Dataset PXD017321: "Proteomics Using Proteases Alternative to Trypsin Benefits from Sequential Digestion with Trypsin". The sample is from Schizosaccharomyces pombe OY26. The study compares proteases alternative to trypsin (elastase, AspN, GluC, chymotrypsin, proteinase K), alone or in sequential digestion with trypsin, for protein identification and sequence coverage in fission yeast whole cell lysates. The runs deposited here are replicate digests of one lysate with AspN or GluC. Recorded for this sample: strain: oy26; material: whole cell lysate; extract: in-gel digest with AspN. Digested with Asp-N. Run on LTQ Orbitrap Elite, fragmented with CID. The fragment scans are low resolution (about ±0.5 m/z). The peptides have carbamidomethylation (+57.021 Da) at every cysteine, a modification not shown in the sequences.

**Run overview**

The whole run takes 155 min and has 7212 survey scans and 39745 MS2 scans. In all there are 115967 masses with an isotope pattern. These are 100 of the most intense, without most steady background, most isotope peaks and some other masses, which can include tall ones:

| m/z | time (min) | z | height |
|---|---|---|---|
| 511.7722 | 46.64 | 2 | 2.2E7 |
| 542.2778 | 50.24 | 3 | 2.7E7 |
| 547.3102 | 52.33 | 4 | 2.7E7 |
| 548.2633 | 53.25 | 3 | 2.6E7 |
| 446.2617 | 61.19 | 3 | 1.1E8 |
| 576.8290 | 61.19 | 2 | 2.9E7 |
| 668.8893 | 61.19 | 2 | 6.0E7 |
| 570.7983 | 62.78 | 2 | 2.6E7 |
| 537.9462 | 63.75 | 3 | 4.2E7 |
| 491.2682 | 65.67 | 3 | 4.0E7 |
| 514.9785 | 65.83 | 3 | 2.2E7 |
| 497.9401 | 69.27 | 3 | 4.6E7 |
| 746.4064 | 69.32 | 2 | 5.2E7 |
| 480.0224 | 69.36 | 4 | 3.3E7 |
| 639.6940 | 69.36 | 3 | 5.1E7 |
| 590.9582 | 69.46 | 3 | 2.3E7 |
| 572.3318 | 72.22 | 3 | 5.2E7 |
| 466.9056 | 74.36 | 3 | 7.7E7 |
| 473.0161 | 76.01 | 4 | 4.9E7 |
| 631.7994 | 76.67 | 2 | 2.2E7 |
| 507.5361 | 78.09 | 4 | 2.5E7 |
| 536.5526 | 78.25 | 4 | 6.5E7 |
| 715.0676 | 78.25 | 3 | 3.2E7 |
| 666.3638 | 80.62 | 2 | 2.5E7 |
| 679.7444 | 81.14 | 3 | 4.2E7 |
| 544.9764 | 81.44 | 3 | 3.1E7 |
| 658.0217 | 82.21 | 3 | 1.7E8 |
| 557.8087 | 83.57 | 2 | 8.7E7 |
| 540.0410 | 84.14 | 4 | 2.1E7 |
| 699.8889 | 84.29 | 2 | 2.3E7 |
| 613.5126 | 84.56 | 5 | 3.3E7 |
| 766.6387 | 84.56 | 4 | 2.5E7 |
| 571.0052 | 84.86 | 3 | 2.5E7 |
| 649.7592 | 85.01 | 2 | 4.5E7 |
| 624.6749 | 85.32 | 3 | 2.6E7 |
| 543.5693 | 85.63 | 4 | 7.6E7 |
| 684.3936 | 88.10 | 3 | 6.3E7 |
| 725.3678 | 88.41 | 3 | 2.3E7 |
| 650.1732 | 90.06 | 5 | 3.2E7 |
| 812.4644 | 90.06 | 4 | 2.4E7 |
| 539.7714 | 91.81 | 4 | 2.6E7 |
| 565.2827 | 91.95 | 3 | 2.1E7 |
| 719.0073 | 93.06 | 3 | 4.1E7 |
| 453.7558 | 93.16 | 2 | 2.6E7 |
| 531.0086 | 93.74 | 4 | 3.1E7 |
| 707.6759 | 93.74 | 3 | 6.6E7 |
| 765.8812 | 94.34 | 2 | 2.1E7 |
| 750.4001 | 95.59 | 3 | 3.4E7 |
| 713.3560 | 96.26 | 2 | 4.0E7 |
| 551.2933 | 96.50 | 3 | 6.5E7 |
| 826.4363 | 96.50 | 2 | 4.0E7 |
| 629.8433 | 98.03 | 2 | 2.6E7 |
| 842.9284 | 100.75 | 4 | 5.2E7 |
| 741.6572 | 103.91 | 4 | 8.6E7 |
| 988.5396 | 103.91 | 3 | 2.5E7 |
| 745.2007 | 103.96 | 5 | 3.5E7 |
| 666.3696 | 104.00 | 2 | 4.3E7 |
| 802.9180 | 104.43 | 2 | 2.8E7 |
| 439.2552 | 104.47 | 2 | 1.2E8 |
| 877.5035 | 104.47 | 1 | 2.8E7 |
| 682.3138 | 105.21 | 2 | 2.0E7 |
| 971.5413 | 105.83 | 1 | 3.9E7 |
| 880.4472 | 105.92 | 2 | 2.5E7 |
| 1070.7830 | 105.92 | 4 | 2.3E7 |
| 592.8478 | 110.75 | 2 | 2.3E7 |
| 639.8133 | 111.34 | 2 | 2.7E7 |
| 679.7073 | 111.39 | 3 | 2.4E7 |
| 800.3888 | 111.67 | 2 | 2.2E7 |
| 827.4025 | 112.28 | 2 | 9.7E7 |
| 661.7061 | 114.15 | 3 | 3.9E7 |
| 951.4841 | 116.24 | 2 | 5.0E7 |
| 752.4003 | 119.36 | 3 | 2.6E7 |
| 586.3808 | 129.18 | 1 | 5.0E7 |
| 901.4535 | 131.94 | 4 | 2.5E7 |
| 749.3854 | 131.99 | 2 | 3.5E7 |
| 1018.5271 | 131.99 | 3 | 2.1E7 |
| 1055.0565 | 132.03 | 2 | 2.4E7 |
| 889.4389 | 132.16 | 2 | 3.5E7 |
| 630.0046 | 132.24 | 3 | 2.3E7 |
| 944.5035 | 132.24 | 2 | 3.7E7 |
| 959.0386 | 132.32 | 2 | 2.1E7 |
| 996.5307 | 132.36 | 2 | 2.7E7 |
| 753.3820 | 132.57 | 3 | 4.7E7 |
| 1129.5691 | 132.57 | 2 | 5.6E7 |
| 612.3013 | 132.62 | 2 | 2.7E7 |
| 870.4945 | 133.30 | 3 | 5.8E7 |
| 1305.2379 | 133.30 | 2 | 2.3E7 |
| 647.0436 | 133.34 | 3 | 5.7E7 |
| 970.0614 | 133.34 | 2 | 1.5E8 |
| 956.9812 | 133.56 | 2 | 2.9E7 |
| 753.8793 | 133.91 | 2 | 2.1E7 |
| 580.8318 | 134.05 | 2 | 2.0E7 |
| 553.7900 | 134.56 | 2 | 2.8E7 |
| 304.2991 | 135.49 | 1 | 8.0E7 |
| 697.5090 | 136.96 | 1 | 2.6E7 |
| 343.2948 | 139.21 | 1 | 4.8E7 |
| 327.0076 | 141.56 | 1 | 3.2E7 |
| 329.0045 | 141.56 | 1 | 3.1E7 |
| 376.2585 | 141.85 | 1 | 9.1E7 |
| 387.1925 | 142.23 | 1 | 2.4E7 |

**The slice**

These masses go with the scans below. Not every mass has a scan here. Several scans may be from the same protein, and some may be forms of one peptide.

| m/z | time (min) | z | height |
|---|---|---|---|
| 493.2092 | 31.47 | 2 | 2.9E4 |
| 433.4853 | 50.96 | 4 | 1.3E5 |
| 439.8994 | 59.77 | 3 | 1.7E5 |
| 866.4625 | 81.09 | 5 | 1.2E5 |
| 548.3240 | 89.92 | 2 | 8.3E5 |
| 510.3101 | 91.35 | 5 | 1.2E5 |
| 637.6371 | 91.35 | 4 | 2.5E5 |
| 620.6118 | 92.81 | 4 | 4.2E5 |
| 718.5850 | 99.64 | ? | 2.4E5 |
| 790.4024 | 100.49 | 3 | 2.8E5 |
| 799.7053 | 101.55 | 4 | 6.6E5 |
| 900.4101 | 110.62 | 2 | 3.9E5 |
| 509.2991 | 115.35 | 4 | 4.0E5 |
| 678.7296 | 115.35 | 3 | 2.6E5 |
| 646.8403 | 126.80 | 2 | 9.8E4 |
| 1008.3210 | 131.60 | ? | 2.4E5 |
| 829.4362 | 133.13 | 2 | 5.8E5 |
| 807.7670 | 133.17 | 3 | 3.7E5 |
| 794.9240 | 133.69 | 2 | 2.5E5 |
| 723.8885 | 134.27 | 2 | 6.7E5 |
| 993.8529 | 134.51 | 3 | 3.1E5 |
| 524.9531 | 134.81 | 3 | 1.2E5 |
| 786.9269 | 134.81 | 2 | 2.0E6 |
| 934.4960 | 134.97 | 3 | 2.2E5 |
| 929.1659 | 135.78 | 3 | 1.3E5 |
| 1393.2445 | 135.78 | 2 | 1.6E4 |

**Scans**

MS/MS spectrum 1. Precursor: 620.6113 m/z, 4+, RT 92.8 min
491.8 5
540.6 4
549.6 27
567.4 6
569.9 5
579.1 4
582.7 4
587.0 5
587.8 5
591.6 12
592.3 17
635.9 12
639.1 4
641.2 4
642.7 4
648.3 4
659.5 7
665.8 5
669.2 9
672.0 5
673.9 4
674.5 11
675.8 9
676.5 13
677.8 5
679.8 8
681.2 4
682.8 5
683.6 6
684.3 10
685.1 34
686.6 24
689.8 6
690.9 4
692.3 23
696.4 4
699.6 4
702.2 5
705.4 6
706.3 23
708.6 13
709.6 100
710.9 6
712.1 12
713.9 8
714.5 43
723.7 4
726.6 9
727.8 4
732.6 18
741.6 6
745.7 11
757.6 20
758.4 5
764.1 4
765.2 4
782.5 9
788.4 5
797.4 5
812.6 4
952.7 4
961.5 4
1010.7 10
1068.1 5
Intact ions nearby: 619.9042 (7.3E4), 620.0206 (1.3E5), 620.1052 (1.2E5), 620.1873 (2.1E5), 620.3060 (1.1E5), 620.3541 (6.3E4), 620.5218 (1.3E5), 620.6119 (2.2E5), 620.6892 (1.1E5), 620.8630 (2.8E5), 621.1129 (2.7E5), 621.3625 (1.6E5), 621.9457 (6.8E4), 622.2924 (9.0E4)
Labelled peaks:
692.3: y13²⁺
549.6: b10²⁺
1010.7: b19²⁺
745.7: b21³⁺ +LT
Best match: DGLKLAREVDPEGLRTIGVLTKV
Estimated probability: 90%
Lower-ranked matches: none
From: Vacuolar protein sorting-associated protein 1 (vps1, Q9URZ5)

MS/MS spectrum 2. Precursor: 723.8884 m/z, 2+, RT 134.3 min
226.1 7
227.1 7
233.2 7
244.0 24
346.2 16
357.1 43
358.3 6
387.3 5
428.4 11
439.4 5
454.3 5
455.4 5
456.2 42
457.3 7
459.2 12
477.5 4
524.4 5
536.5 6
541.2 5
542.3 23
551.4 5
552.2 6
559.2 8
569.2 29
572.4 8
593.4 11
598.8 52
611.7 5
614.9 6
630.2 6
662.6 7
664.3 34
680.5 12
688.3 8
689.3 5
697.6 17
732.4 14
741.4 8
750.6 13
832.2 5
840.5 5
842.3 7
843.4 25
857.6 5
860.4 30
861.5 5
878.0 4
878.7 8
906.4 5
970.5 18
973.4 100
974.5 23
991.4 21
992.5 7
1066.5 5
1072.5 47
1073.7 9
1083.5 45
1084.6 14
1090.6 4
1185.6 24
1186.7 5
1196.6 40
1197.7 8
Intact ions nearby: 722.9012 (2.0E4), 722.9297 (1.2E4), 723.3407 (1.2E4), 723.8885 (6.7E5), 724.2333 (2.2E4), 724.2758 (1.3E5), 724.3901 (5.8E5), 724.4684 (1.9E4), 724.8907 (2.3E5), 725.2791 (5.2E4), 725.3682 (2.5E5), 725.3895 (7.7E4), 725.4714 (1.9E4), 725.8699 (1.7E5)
Labelled peaks:
991.4: y8
1090.6: y9 +V
244.0: b2 +DQ
357.1: b3 +L
456.2: b4 +V
569.2: b5 +L
970.5: b8 +QCL
1083.5: b9 +L
1196.6: b10 +L
346.2: y3-H2O
459.2: y4-H2O
572.4: y5-H2O
732.4: y6-H2O
860.4: y7-H2O
1185.6: y10-H2O
226.1: b2-H2O
551.4: b5-H2O
552.2: b5-NH3
1066.5: b9-NH3
541.2: a5
358.3: b3 isotope
457.3: b4 isotope
992.5: y8 isotope
1084.6: b9 isotope
1186.7: y10-H2O isotope
1197.7: b10 isotope
Best match: DQLVLQCLLLMT
Estimated probability: 99%
Lower-ranked matches: none
From: Importin subunit beta-3 (sal3, O74476)

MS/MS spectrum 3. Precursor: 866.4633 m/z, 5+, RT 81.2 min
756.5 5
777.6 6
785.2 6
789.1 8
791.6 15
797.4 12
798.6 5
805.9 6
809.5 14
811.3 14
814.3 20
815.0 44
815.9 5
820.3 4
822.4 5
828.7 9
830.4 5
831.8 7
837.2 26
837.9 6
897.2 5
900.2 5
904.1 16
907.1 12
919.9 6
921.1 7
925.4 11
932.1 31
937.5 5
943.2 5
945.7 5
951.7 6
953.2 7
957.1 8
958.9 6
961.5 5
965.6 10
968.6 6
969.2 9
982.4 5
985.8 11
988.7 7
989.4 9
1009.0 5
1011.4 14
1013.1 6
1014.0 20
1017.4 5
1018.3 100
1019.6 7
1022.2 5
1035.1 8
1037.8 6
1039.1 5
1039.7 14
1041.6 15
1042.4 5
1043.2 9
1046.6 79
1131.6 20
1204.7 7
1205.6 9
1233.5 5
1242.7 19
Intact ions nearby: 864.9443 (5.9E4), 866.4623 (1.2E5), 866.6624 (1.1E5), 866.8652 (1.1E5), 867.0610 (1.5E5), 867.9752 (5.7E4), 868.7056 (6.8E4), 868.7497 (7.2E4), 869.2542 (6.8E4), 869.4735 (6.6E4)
Labelled peaks: none made
Best match: none found

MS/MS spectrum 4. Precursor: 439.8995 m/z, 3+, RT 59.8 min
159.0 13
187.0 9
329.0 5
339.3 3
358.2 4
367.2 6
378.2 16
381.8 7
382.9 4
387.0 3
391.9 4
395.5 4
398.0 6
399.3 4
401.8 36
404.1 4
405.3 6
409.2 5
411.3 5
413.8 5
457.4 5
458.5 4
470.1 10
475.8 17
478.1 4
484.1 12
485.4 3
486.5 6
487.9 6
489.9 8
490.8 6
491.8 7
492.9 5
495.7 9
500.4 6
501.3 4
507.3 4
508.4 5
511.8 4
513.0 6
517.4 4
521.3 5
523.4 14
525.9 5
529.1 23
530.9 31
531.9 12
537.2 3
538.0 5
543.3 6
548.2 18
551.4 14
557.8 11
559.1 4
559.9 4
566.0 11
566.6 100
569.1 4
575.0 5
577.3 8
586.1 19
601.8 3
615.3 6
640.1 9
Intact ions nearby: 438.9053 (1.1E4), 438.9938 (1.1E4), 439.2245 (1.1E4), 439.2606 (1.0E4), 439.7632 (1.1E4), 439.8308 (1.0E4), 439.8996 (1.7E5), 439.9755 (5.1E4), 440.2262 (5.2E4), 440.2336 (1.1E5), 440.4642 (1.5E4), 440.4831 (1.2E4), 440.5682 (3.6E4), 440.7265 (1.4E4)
Labelled peaks:
586.1: y4
530.9: y8²⁺
566.6: y9²⁺ +A
378.2: y9³⁺
401.8: y10³⁺ +A
187.0: b2 +DA
577.3: b10²⁺
159.0: a2
495.7: y7²⁺ or b9²⁺
Best match: DAAAKKFEKYF
Estimated probability: 99%
Lower-ranked matches: none
From: Importin subunit beta-3 (sal3, O74476)

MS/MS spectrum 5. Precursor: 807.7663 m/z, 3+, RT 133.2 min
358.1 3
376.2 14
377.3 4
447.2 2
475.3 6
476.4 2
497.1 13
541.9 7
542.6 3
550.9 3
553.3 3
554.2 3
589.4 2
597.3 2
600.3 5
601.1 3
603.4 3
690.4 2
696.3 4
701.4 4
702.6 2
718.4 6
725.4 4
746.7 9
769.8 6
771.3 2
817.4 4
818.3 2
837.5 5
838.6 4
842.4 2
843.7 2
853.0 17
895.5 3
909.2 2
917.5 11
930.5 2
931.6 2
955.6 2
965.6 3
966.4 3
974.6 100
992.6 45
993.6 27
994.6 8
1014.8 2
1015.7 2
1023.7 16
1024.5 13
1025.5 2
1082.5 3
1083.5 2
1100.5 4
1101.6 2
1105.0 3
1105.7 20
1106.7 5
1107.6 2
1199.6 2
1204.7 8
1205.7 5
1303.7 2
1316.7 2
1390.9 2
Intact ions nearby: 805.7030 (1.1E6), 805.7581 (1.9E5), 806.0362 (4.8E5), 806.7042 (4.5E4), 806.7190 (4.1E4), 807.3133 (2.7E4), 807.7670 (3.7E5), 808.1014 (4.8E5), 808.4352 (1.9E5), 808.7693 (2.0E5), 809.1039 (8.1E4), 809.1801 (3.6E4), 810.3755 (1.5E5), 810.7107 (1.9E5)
Labelled peaks:
597.3: y4
725.4: y5 +K
895.5: y7 +GL
992.6: y8 +P
497.1: y8²⁺
1105.7: y9 +L
553.3: y9²⁺
1204.7: y10 +V
1390.9: y12 +SV
746.7: y13²⁺ +T
917.5: y16²⁺ +EVL
1023.7: y18²⁺ +VN
376.2: b3 +DPY
475.3: b4 +V
589.4: b5 +N
718.4: b6 +E
817.4: b7 +V
930.5: b8 +L
1316.7: b12
358.1: b3-H2O
701.4: b6-NH3
550.9: b10-H2O²⁺
1199.6: b11-H2O
377.3: b3 isotope
476.4: b4 isotope
818.3: b7 isotope
993.6: y8 isotope
1106.7: y9 isotope
1205.7: y10 isotope
Best match: DPYVNEVLTSVVLPGLKFFFH
Estimated probability: 99%
Lower-ranked matches: none
From: Importin subunit beta-3 (sal3, O74476)

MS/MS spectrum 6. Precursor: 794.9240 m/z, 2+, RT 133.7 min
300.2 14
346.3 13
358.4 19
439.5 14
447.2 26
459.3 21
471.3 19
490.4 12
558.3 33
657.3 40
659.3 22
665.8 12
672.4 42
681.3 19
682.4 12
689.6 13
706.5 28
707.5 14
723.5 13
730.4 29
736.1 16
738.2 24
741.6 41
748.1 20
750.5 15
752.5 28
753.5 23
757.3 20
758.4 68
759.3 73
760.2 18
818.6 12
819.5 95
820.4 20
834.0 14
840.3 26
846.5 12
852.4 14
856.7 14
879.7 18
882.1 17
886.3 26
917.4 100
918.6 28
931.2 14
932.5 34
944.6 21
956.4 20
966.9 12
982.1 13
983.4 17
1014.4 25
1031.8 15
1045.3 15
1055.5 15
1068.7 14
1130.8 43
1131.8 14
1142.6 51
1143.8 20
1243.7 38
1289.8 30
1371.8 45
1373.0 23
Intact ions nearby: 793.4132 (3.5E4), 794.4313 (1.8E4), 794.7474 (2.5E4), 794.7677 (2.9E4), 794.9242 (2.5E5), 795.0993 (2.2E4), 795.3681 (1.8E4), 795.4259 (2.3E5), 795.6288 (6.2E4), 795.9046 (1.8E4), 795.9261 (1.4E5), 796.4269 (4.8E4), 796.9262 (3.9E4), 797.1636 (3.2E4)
Labelled peaks:
346.3: y3 +QQA
459.3: y4 +L
558.3: y5 +V
672.4: y6 +N
819.5: y7 +F
932.5: y8 +L
1142.6: y10 +PL
1289.8: y11 +M[Oxidation]
300.2: b3 +DAI
447.2: b4 +M[Oxidation]
657.3: b6 +PL
917.4: b8 +LF
1130.8: b10 +NV
1243.7: b11 +L
1371.8: b12 +Q
752.5: b7-H2O
820.4: y7 isotope
918.6: b8 isotope
1131.8: b10 isotope
1143.8: y10 isotope
Best match: DAIM[Oxidation]PLLFNVLQQA
Estimated probability: 99%
Lower-ranked matches: none
From: Importin subunit beta-3 (sal3, O74476)

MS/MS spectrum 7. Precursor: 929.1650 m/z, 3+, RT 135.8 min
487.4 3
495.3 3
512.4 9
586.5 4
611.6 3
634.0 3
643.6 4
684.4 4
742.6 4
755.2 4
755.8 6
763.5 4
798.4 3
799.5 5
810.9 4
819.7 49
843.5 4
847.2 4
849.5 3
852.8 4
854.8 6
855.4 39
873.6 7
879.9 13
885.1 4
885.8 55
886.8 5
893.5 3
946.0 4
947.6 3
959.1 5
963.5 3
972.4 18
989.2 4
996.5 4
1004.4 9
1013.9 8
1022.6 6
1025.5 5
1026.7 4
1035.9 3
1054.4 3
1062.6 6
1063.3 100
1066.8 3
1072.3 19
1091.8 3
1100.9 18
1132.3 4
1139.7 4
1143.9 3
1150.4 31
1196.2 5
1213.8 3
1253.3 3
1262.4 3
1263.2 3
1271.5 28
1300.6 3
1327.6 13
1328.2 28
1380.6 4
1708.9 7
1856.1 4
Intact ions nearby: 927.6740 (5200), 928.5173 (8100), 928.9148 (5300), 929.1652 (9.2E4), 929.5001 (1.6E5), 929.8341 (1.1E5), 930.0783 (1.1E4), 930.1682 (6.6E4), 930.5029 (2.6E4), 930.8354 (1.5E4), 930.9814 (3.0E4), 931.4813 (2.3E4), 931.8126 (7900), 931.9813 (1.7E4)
Labelled peaks:
487.4: y4
742.6: y7 +VGV
843.5: y8 +T
1025.5: b9
1139.7: b10 +N
1380.6: b12 +QL
755.2: b13²⁺ +Q
819.7: b14²⁺ +E
1708.9: b15 +A
855.4: b15²⁺
1856.1: b16 +F
972.4: b17²⁺ +S
1022.6: b18²⁺ +T
1072.3: b19²⁺ +V
1150.4: b21²⁺ +GV
1271.5: b23²⁺ +QN
1327.6: b24²⁺ +L
1013.9: b18-H2O²⁺
1063.3: b19-H2O²⁺
1100.9: y20²⁺ or b20²⁺
Best match: [Acetyl]-MDPSLIKVVNQLQEAFSTVGVQNLI
Estimated probability: 99%
Lower-ranked matches: none
From: Vacuolar protein sorting-associated protein 1 (vps1, Q9URZ5)

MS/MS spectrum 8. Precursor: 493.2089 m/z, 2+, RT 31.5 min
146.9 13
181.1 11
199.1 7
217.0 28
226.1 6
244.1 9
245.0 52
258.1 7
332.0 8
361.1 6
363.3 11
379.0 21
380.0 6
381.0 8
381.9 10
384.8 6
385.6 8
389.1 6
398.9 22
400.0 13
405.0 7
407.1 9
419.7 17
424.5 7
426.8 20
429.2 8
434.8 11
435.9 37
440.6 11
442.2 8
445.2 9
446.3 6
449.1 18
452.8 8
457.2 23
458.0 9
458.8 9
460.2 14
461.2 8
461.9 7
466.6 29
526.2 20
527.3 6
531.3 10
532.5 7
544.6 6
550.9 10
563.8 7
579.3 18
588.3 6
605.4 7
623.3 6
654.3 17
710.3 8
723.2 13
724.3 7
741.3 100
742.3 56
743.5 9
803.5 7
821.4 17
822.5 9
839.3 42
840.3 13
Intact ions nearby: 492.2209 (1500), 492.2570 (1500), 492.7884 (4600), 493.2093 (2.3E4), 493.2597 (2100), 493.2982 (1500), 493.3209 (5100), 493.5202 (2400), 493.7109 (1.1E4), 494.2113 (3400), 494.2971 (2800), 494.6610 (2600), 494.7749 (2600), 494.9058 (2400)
Labelled peaks:
146.9: y1 +Q
526.2: y4 +YSE
654.3: y5 +K
741.3: y6 +S
435.9: y7²⁺ +E
245.0: b2 +DE
332.0: b3 +S
460.2: b4 +K
623.3: b5 +Y
710.3: b6 +S
839.3: b7 +E
258.1: y2-H2O
442.2: b4-H2O
217.0: a2
527.3: y4 isotope
742.3: y6 isotope
840.3: b7 isotope
Best match: DESKYSEQ
Estimated probability: 99%
Lower-ranked matches: none
From: Importin subunit beta-3 (sal3, O74476)

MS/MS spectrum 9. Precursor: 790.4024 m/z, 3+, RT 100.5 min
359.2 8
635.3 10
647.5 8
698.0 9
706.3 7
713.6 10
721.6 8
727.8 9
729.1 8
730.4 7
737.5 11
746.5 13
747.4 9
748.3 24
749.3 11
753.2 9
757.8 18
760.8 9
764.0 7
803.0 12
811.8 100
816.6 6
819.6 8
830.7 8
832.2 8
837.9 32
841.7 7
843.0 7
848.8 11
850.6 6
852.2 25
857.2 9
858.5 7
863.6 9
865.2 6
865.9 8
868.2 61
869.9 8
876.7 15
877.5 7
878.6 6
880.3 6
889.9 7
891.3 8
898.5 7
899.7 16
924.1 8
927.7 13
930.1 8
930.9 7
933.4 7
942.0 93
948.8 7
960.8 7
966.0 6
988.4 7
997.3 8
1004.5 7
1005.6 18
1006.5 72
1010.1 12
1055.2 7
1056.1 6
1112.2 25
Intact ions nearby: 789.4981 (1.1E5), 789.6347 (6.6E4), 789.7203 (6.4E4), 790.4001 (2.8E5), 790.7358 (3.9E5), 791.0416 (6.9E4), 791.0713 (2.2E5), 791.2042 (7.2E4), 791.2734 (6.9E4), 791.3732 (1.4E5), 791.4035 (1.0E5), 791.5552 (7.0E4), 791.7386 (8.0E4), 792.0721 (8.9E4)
Labelled peaks:
706.3: y6
819.6: y7 +I
876.7: y8 +G
713.6: y13²⁺
811.8: y15²⁺ +PV
868.2: y16²⁺ +I
942.0: y17²⁺ +F
1006.5: y18²⁺ +E
359.2: b3 +DGW
635.3: b5 +EF
748.3: b6 +I
698.0: b12²⁺
1004.5: b18²⁺
1055.2: b19²⁺ +T
858.5: y8-H2O
730.4: b6-H2O
749.3: b6 isotope
877.5: y8 isotope
Best match: DGWEFIPVHGQQVGIRTSTLE
Estimated probability: 99%
Lower-ranked matches: none
From: Importin subunit beta-3 (sal3, O74476)

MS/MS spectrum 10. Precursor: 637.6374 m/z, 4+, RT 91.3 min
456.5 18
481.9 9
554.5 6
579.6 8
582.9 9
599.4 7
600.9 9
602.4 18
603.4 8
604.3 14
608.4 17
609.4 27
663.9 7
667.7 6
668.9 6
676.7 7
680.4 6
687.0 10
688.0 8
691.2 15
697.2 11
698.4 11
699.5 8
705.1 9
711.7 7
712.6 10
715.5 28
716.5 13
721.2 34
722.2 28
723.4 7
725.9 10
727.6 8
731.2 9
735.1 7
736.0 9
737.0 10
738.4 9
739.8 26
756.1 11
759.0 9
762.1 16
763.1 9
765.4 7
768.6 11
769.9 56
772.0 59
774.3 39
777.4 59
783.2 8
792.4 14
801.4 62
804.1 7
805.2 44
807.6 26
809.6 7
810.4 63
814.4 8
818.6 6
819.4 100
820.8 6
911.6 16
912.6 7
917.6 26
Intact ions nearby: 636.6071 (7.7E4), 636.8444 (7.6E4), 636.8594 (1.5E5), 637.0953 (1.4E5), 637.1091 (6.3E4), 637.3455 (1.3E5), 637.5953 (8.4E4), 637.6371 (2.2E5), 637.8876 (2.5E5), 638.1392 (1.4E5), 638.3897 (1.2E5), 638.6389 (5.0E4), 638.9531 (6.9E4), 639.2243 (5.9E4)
Labelled peaks:
602.4: y5
715.5: y6 +I
814.4: y7 +V
911.6: y8 +P
774.3: y21³⁺
769.9: b14²⁺
819.4: b15²⁺ +V
801.4: b22³⁺
609.4: b6-NH3
608.4: b6-H2O or y16³⁺
603.4: y5 isotope
716.5: y6 isotope
912.6: y8 isotope
Best match: DILAGRVIPLRLGYVPVINRGQK
Estimated probability: 99%
Lower-ranked matches: none
From: Vacuolar protein sorting-associated protein 1 (vps1, Q9URZ5)

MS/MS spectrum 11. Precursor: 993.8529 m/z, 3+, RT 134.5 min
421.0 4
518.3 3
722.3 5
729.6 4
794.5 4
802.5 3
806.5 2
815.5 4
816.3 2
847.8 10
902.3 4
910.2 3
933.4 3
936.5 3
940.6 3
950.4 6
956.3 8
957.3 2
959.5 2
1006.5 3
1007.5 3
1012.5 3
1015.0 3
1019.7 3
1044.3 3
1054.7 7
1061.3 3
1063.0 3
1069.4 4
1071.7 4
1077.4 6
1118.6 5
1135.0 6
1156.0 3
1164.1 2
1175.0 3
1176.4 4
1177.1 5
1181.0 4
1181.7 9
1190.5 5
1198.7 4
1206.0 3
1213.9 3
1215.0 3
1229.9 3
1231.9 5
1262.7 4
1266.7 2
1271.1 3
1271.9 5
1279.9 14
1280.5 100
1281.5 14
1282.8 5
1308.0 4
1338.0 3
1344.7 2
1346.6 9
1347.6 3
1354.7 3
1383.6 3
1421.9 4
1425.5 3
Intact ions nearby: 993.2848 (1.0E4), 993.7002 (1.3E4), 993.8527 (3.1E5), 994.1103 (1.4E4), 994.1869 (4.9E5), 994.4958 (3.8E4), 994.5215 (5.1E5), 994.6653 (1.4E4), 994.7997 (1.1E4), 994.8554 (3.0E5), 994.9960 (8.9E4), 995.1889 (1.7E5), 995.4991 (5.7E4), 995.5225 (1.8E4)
Labelled peaks:
815.5: y7
902.3: y8 +S
1012.5: y19²⁺
1118.6: y21²⁺ +VL
1280.5: y24²⁺ +PPE
421.0: b4
956.3: b9
1346.6: b26²⁺
816.3: y7 isotope
957.3: b9 isotope
Best match: [Acetyl]-SSGFPPEVLSPLLNLVQGLSSPDNTVRN
Estimated probability: 90%
Lower-ranked matches: none
From: Importin subunit beta-3 (sal3, O74476)

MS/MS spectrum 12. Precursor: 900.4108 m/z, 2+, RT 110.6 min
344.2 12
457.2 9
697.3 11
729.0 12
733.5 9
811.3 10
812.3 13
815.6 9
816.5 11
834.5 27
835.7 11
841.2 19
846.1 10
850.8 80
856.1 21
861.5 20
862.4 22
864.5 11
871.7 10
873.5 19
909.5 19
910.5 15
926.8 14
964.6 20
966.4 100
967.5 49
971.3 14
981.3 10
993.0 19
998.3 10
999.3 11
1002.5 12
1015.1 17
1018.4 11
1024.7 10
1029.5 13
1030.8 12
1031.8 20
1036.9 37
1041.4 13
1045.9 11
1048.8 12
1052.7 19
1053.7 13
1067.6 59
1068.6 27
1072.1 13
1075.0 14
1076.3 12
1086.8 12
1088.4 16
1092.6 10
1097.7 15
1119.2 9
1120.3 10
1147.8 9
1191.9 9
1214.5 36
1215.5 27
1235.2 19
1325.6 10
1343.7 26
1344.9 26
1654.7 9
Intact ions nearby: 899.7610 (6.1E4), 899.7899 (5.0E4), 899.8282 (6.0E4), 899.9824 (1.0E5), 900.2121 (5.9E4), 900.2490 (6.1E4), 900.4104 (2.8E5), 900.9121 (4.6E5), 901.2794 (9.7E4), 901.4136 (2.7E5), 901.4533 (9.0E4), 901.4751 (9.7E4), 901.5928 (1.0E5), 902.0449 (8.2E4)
Labelled peaks:
697.3: y5
909.5: y7 +PD
966.4: y8 +G
1067.6: y9 +T
1214.5: y10 +F
1343.7: y11 +E
729.0: y12²⁺ +I
344.2: b3 +DDL
457.2: b4 +I
733.5: b6 +EF
834.5: b7 +T
1325.6: y11-H2O
816.5: b7-H2O
873.5: b8-H2O
835.7: b7 isotope
967.5: y8 isotope
1068.6: y9 isotope
1215.5: y10 isotope
1344.9: y11 isotope
Best match: DDLIEFTGPDSWNYK
Estimated probability: 99%
Lower-ranked matches: none
From: Importin subunit beta-3 (sal3, O74476)

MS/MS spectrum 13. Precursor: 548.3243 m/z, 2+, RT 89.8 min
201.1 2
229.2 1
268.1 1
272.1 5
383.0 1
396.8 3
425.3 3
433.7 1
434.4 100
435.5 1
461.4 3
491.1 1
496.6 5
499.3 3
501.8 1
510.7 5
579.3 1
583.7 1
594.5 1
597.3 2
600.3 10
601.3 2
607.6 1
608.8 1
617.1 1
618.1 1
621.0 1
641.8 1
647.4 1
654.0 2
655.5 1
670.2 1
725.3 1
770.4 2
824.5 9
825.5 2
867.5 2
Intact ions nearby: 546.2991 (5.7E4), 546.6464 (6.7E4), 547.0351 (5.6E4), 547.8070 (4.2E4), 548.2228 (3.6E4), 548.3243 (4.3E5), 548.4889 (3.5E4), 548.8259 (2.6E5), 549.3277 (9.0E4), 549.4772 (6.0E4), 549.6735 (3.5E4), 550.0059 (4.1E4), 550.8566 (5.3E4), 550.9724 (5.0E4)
Labelled peaks:
272.1: y3 +PVG
499.3: y5 +KV
600.3: y6 +T
434.4: y9²⁺ +PGL
824.5: b8
461.4: b9²⁺ +P
510.7: b10²⁺ +V
425.3: y9-H2O²⁺
601.3: y6 isotope
825.5: b8 isotope
Best match: DLPGLTKVPVG
Estimated probability: 99%
Lower-ranked matches: none
From: Vacuolar protein sorting-associated protein 1 (vps1, Q9URZ5)

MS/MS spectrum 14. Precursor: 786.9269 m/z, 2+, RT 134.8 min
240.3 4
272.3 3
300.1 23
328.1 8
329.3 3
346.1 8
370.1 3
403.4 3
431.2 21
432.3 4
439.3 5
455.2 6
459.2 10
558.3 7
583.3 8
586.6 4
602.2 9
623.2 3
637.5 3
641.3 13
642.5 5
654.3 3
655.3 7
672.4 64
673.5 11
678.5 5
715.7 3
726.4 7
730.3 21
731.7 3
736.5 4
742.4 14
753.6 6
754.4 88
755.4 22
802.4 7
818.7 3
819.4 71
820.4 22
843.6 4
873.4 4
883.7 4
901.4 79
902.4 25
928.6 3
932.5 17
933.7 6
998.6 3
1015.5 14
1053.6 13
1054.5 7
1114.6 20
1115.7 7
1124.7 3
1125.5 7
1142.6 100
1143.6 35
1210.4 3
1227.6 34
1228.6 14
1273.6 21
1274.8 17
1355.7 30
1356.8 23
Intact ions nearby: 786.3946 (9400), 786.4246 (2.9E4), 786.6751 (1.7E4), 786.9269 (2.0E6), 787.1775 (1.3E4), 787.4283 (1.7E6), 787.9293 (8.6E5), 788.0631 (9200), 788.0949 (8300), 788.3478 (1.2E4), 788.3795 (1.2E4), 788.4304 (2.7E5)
Compared with scan 6, the neutral mass is about 15.99 Da lighter. The peaks in common include that scan's b3, y3, y4, y5, y6, y7, y8 and y10. Moved by the same mass: scan 6's b4 to 431.2, b6 to 641.3, b8 to 901.4, b10 to 1114.6, b11 to 1227.6.
Labelled peaks:
346.1: y3 +QQA
459.2: y4 +L
558.3: y5 +V
672.4: y6 +N
819.4: y7 +F
932.5: y8 +L
1142.6: y10 +PL
1273.6: y11 +M
300.1: b3 +DAI
431.2: b4 +M
641.3: b6 +PL
754.4: b7 +L
901.4: b8 +F
1015.5: b9 +N
1114.6: b10 +V
1227.6: b11 +L
1355.7: b12 +Q
328.1: y3-H2O
654.3: y6-H2O
655.3: y6-NH3
802.4: y7-NH3
1124.7: y10-H2O
623.2: b6-H2O
998.6: b9-NH3
726.4: a7
873.4: a8
432.3: b4 isotope
673.5: y6 isotope
755.4: b7 isotope
820.4: y7 isotope
902.4: b8 isotope
1115.7: b10 isotope
1143.6: y10 isotope
1228.6: b11 isotope
1274.8: y11 isotope
1356.8: b12 isotope
Best match: DAIMPLLFNVLQQA
Estimated probability: 99%
Lower-ranked matches: none
From: Importin subunit beta-3 (sal3, O74476)

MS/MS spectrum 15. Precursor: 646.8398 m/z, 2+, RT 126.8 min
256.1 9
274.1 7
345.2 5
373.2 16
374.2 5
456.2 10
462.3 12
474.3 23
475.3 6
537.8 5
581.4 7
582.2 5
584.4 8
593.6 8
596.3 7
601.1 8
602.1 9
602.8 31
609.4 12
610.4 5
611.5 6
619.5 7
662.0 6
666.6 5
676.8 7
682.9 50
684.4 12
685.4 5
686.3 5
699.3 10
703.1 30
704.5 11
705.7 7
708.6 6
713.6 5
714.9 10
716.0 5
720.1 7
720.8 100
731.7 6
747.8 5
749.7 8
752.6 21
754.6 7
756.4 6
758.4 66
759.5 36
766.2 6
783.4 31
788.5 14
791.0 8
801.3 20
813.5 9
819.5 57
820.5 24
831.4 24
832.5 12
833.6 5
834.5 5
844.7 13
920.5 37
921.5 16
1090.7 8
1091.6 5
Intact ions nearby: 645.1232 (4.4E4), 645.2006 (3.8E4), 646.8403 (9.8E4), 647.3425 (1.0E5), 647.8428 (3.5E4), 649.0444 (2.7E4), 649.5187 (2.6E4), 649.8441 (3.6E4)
Labelled peaks:
462.3: y5
609.4: y6 +F
819.5: y8 +PL
920.5: y9 +T
274.1: b3 +DSA
373.2: b4 +V
474.3: b5 +T
684.4: b7 +PL
831.4: b8 +F
704.5: y7-H2O
256.1: b3-H2O
456.2: b5-H2O
813.5: b8-H2O
345.2: a4
374.2: b4 isotope
475.3: b5 isotope
610.4: y6 isotope
685.4: b7 isotope
820.5: y8 isotope
832.5: b8 isotope
921.5: y9 isotope
Best match: DSAVTPLFTTGLA
Estimated probability: 99%
Lower-ranked matches: none
From: Importin subunit beta-3 (sal3, O74476)

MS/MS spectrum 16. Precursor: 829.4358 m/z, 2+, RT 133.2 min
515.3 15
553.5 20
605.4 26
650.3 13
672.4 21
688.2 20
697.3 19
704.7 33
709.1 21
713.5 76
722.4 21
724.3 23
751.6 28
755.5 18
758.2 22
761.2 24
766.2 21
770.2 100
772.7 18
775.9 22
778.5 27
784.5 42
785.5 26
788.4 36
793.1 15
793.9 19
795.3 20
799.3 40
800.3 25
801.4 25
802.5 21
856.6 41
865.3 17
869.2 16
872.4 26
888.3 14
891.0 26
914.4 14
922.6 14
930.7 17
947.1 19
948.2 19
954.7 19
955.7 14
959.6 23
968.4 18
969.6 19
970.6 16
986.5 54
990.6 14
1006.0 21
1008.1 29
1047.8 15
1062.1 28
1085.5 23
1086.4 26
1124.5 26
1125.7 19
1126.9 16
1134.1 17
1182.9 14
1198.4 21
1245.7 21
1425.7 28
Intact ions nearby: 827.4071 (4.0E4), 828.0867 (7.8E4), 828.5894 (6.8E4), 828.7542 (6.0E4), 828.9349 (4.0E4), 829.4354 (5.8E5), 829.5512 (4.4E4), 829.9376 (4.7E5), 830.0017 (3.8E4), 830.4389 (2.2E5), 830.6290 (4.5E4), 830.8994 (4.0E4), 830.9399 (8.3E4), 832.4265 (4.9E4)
Labelled peaks:
672.4: y6
785.5: y7 +I
872.4: y8 +S
959.6: y9 +S
1245.7: y12 +GDN
986.5: b10
1085.5: b11 +V
1425.7: b14 +LNL
968.4: b10-H2O
Best match: DTPVGDNSSIVLNLIT
Estimated probability: 99%
Lower-ranked matches: none
From: Vacuolar protein sorting-associated protein 1 (vps1, Q9URZ5)

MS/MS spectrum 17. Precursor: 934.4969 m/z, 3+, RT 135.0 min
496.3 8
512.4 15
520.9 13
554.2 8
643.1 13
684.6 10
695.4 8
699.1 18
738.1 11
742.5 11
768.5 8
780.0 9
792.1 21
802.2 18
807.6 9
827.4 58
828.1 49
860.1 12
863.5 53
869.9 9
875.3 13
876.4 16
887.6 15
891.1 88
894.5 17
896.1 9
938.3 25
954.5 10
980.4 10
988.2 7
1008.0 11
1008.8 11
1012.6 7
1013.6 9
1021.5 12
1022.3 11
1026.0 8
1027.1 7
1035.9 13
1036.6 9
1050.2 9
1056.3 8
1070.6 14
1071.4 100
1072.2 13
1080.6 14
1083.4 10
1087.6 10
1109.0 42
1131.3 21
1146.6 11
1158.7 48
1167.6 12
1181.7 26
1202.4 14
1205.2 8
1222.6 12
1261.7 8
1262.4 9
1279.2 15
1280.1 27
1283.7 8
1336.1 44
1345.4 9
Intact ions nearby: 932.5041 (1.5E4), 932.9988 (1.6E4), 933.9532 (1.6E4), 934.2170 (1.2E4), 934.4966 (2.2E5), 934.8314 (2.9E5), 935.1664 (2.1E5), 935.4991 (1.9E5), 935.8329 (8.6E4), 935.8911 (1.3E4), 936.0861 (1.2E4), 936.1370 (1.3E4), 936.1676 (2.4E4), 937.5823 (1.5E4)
Against scan 7, the neutral mass is about 16.00 Da heavier. Recurring here: scan 7's y7. Moved by the same mass, divided by the ion's charge: that scan's b14²⁺ to 827.4, b23²⁺ to 1279.2, b24²⁺ to 1336.1.
Labelled peaks:
742.5: y7
1283.7: b11
699.1: b12²⁺ +L
827.4: b14²⁺ +QE
1109.0: b20²⁺
1222.6: b22²⁺ +VQ
1279.2: b23²⁺ +N
1336.1: b24²⁺ +L
1013.6: a9
Best match: [Acetyl]-M[Oxidation]DPSLIKVVNQLQEAFSTVGVQNLI
Estimated probability: 90%
Lower-ranked matches: none
From: Vacuolar protein sorting-associated protein 1 (vps1, Q9URZ5)

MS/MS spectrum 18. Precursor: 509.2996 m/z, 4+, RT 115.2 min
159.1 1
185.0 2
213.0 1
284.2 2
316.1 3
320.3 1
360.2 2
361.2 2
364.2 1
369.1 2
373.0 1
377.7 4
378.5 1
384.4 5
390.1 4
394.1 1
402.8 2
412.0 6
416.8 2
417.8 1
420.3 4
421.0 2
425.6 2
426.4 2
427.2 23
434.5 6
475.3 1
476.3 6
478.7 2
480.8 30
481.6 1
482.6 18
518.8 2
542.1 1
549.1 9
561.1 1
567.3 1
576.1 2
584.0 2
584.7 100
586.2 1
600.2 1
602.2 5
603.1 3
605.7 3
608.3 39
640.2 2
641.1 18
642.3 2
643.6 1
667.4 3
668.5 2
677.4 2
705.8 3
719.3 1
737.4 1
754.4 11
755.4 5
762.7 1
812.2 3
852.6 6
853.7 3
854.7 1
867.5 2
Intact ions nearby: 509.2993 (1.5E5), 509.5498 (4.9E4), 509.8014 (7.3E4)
Labelled peaks:
852.6: y7
427.2: y7²⁺
641.1: y10²⁺ +LWE
812.2: y13²⁺ +VNE
412.0: b4
754.4: b7 +VNE
377.7: b7²⁺
867.5: b8 +L
434.5: b8²⁺
185.0: a2
482.6: y8-H2O²⁺ or y8-NH3²⁺
549.1: b14-NH3³⁺ or b14-H2O³⁺
584.7: y9²⁺ or y14³⁺
608.3: y15³⁺ or b6-NH3
853.7: y7 isotope
Best match: DPAKVNELWEPILRKLL
Estimated probability: 99%
Lower-ranked matches: none
From: Importin subunit beta-3 (sal3, O74476)

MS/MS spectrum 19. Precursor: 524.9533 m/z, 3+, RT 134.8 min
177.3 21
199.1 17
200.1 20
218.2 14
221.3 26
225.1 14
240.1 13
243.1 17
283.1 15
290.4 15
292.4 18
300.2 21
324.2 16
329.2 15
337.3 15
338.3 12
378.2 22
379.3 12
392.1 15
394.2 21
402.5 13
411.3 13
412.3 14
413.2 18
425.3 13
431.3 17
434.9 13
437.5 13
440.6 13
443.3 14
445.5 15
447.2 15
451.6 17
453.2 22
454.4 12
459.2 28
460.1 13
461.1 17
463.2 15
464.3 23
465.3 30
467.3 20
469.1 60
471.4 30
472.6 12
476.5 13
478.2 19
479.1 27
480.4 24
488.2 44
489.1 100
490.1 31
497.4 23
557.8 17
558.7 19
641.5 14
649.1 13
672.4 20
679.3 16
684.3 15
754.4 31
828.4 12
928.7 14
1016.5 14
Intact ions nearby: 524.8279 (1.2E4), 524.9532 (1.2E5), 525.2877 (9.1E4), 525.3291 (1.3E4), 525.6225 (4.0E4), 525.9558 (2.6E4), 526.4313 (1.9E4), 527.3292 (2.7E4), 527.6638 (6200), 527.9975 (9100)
Same neutral mass as scan 14, at another charge and at about the same time. The peaks in common include scan 14's b3, b7, y4 and y6.
Labelled peaks:
218.2: y2 +QA
459.2: y4 +LQ
672.4: y6 +NV
300.2: b3 +DAI
754.4: b7
378.2: b7²⁺
557.8: b10²⁺ +FNV
200.1: y2-H2O
413.2: b4-H2O
Best match: DAIMPLLFNVLQQA
Estimated probability: 90%
Lower-ranked matches: none
From: Importin subunit beta-3 (sal3, O74476)

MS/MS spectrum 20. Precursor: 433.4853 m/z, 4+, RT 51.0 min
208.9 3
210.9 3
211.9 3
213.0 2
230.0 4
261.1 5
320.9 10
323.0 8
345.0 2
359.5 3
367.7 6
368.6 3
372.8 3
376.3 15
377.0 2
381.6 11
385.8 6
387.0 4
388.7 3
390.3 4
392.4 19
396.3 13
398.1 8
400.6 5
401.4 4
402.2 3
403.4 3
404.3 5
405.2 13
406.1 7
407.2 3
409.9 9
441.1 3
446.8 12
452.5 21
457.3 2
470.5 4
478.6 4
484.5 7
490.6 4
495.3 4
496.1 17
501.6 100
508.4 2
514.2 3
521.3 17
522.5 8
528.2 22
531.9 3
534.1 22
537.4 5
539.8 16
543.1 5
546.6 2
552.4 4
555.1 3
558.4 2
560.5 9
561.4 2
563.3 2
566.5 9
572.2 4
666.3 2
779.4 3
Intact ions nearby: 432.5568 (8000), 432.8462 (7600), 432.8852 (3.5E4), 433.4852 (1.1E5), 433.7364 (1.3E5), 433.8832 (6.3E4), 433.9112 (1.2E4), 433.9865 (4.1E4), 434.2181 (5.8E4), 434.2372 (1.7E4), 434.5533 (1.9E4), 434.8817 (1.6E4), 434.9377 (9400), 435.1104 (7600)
Labelled peaks: none made
Best match: none found

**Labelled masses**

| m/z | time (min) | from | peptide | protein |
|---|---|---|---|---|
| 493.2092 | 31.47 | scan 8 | DESKYSEQ | sal3 |
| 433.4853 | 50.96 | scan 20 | unknown | - |
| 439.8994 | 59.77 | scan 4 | DAAAKKFEKYF | sal3 |
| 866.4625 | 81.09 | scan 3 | unknown | - |
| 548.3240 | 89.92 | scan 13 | DLPGLTKVPVG | vps1 |
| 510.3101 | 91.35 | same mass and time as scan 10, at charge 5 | DILAGRVIPLRLGYVPVINRGQK | vps1 |
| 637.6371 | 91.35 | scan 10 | DILAGRVIPLRLGYVPVINRGQK | vps1 |
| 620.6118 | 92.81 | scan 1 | DGLKLAREVDPEGLRTIGVLTKV | vps1 |
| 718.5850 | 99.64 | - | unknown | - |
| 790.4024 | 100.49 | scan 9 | DGWEFIPVHGQQVGIRTSTLE | sal3 |
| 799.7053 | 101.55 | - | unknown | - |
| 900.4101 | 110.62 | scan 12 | DDLIEFTGPDSWNYK | sal3 |
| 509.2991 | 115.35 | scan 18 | DPAKVNELWEPILRKLL | sal3 |
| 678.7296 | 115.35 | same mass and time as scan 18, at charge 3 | DPAKVNELWEPILRKLL | sal3 |
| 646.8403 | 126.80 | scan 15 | DSAVTPLFTTGLA | sal3 |
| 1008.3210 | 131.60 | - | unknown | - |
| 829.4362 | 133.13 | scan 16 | DTPVGDNSSIVLNLIT | vps1 |
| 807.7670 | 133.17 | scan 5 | DPYVNEVLTSVVLPGLKFFFH | sal3 |
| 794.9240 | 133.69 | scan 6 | DAIM[Oxidation]PLLFNVLQQA | sal3 |
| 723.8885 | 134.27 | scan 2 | DQLVLQCLLLMT | sal3 |
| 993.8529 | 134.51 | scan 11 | [Acetyl]-SSGFPPEVLSPLLNLVQGLSSPDNTVRN | sal3 |
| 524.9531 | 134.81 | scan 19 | DAIMPLLFNVLQQA | sal3 |
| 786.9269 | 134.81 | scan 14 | DAIMPLLFNVLQQA | sal3 |
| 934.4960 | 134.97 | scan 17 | [Acetyl]-M[Oxidation]DPSLIKVVNQLQEAFSTVGVQNLI | vps1 |
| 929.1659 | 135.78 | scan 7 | [Acetyl]-MDPSLIKVVNQLQEAFSTVGVQNLI | vps1 |
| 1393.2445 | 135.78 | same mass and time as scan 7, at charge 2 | [Acetyl]-MDPSLIKVVNQLQEAFSTVGVQNLI | vps1 |

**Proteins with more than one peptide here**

- Scans 1, 7, 10, 13, 16 and 17: 5 peptides of Vacuolar protein sorting-associated protein 1 (vps1, Q9URZ5). These scans cover residues 1-25, 153-163, 202-224, 235-257 and 333-348 of its 678 residues.
- Scans 2, 4, 5, 6, 8, 9, 11, 12, 14, 15, 18 and 19: 10 peptides of Importin subunit beta-3 (sal3, O74476). These scans cover residues 2-29, 174-186, 307-318, 525-549, 650-678, 699-719, 744-760 and 893-907 of its 1095 residues.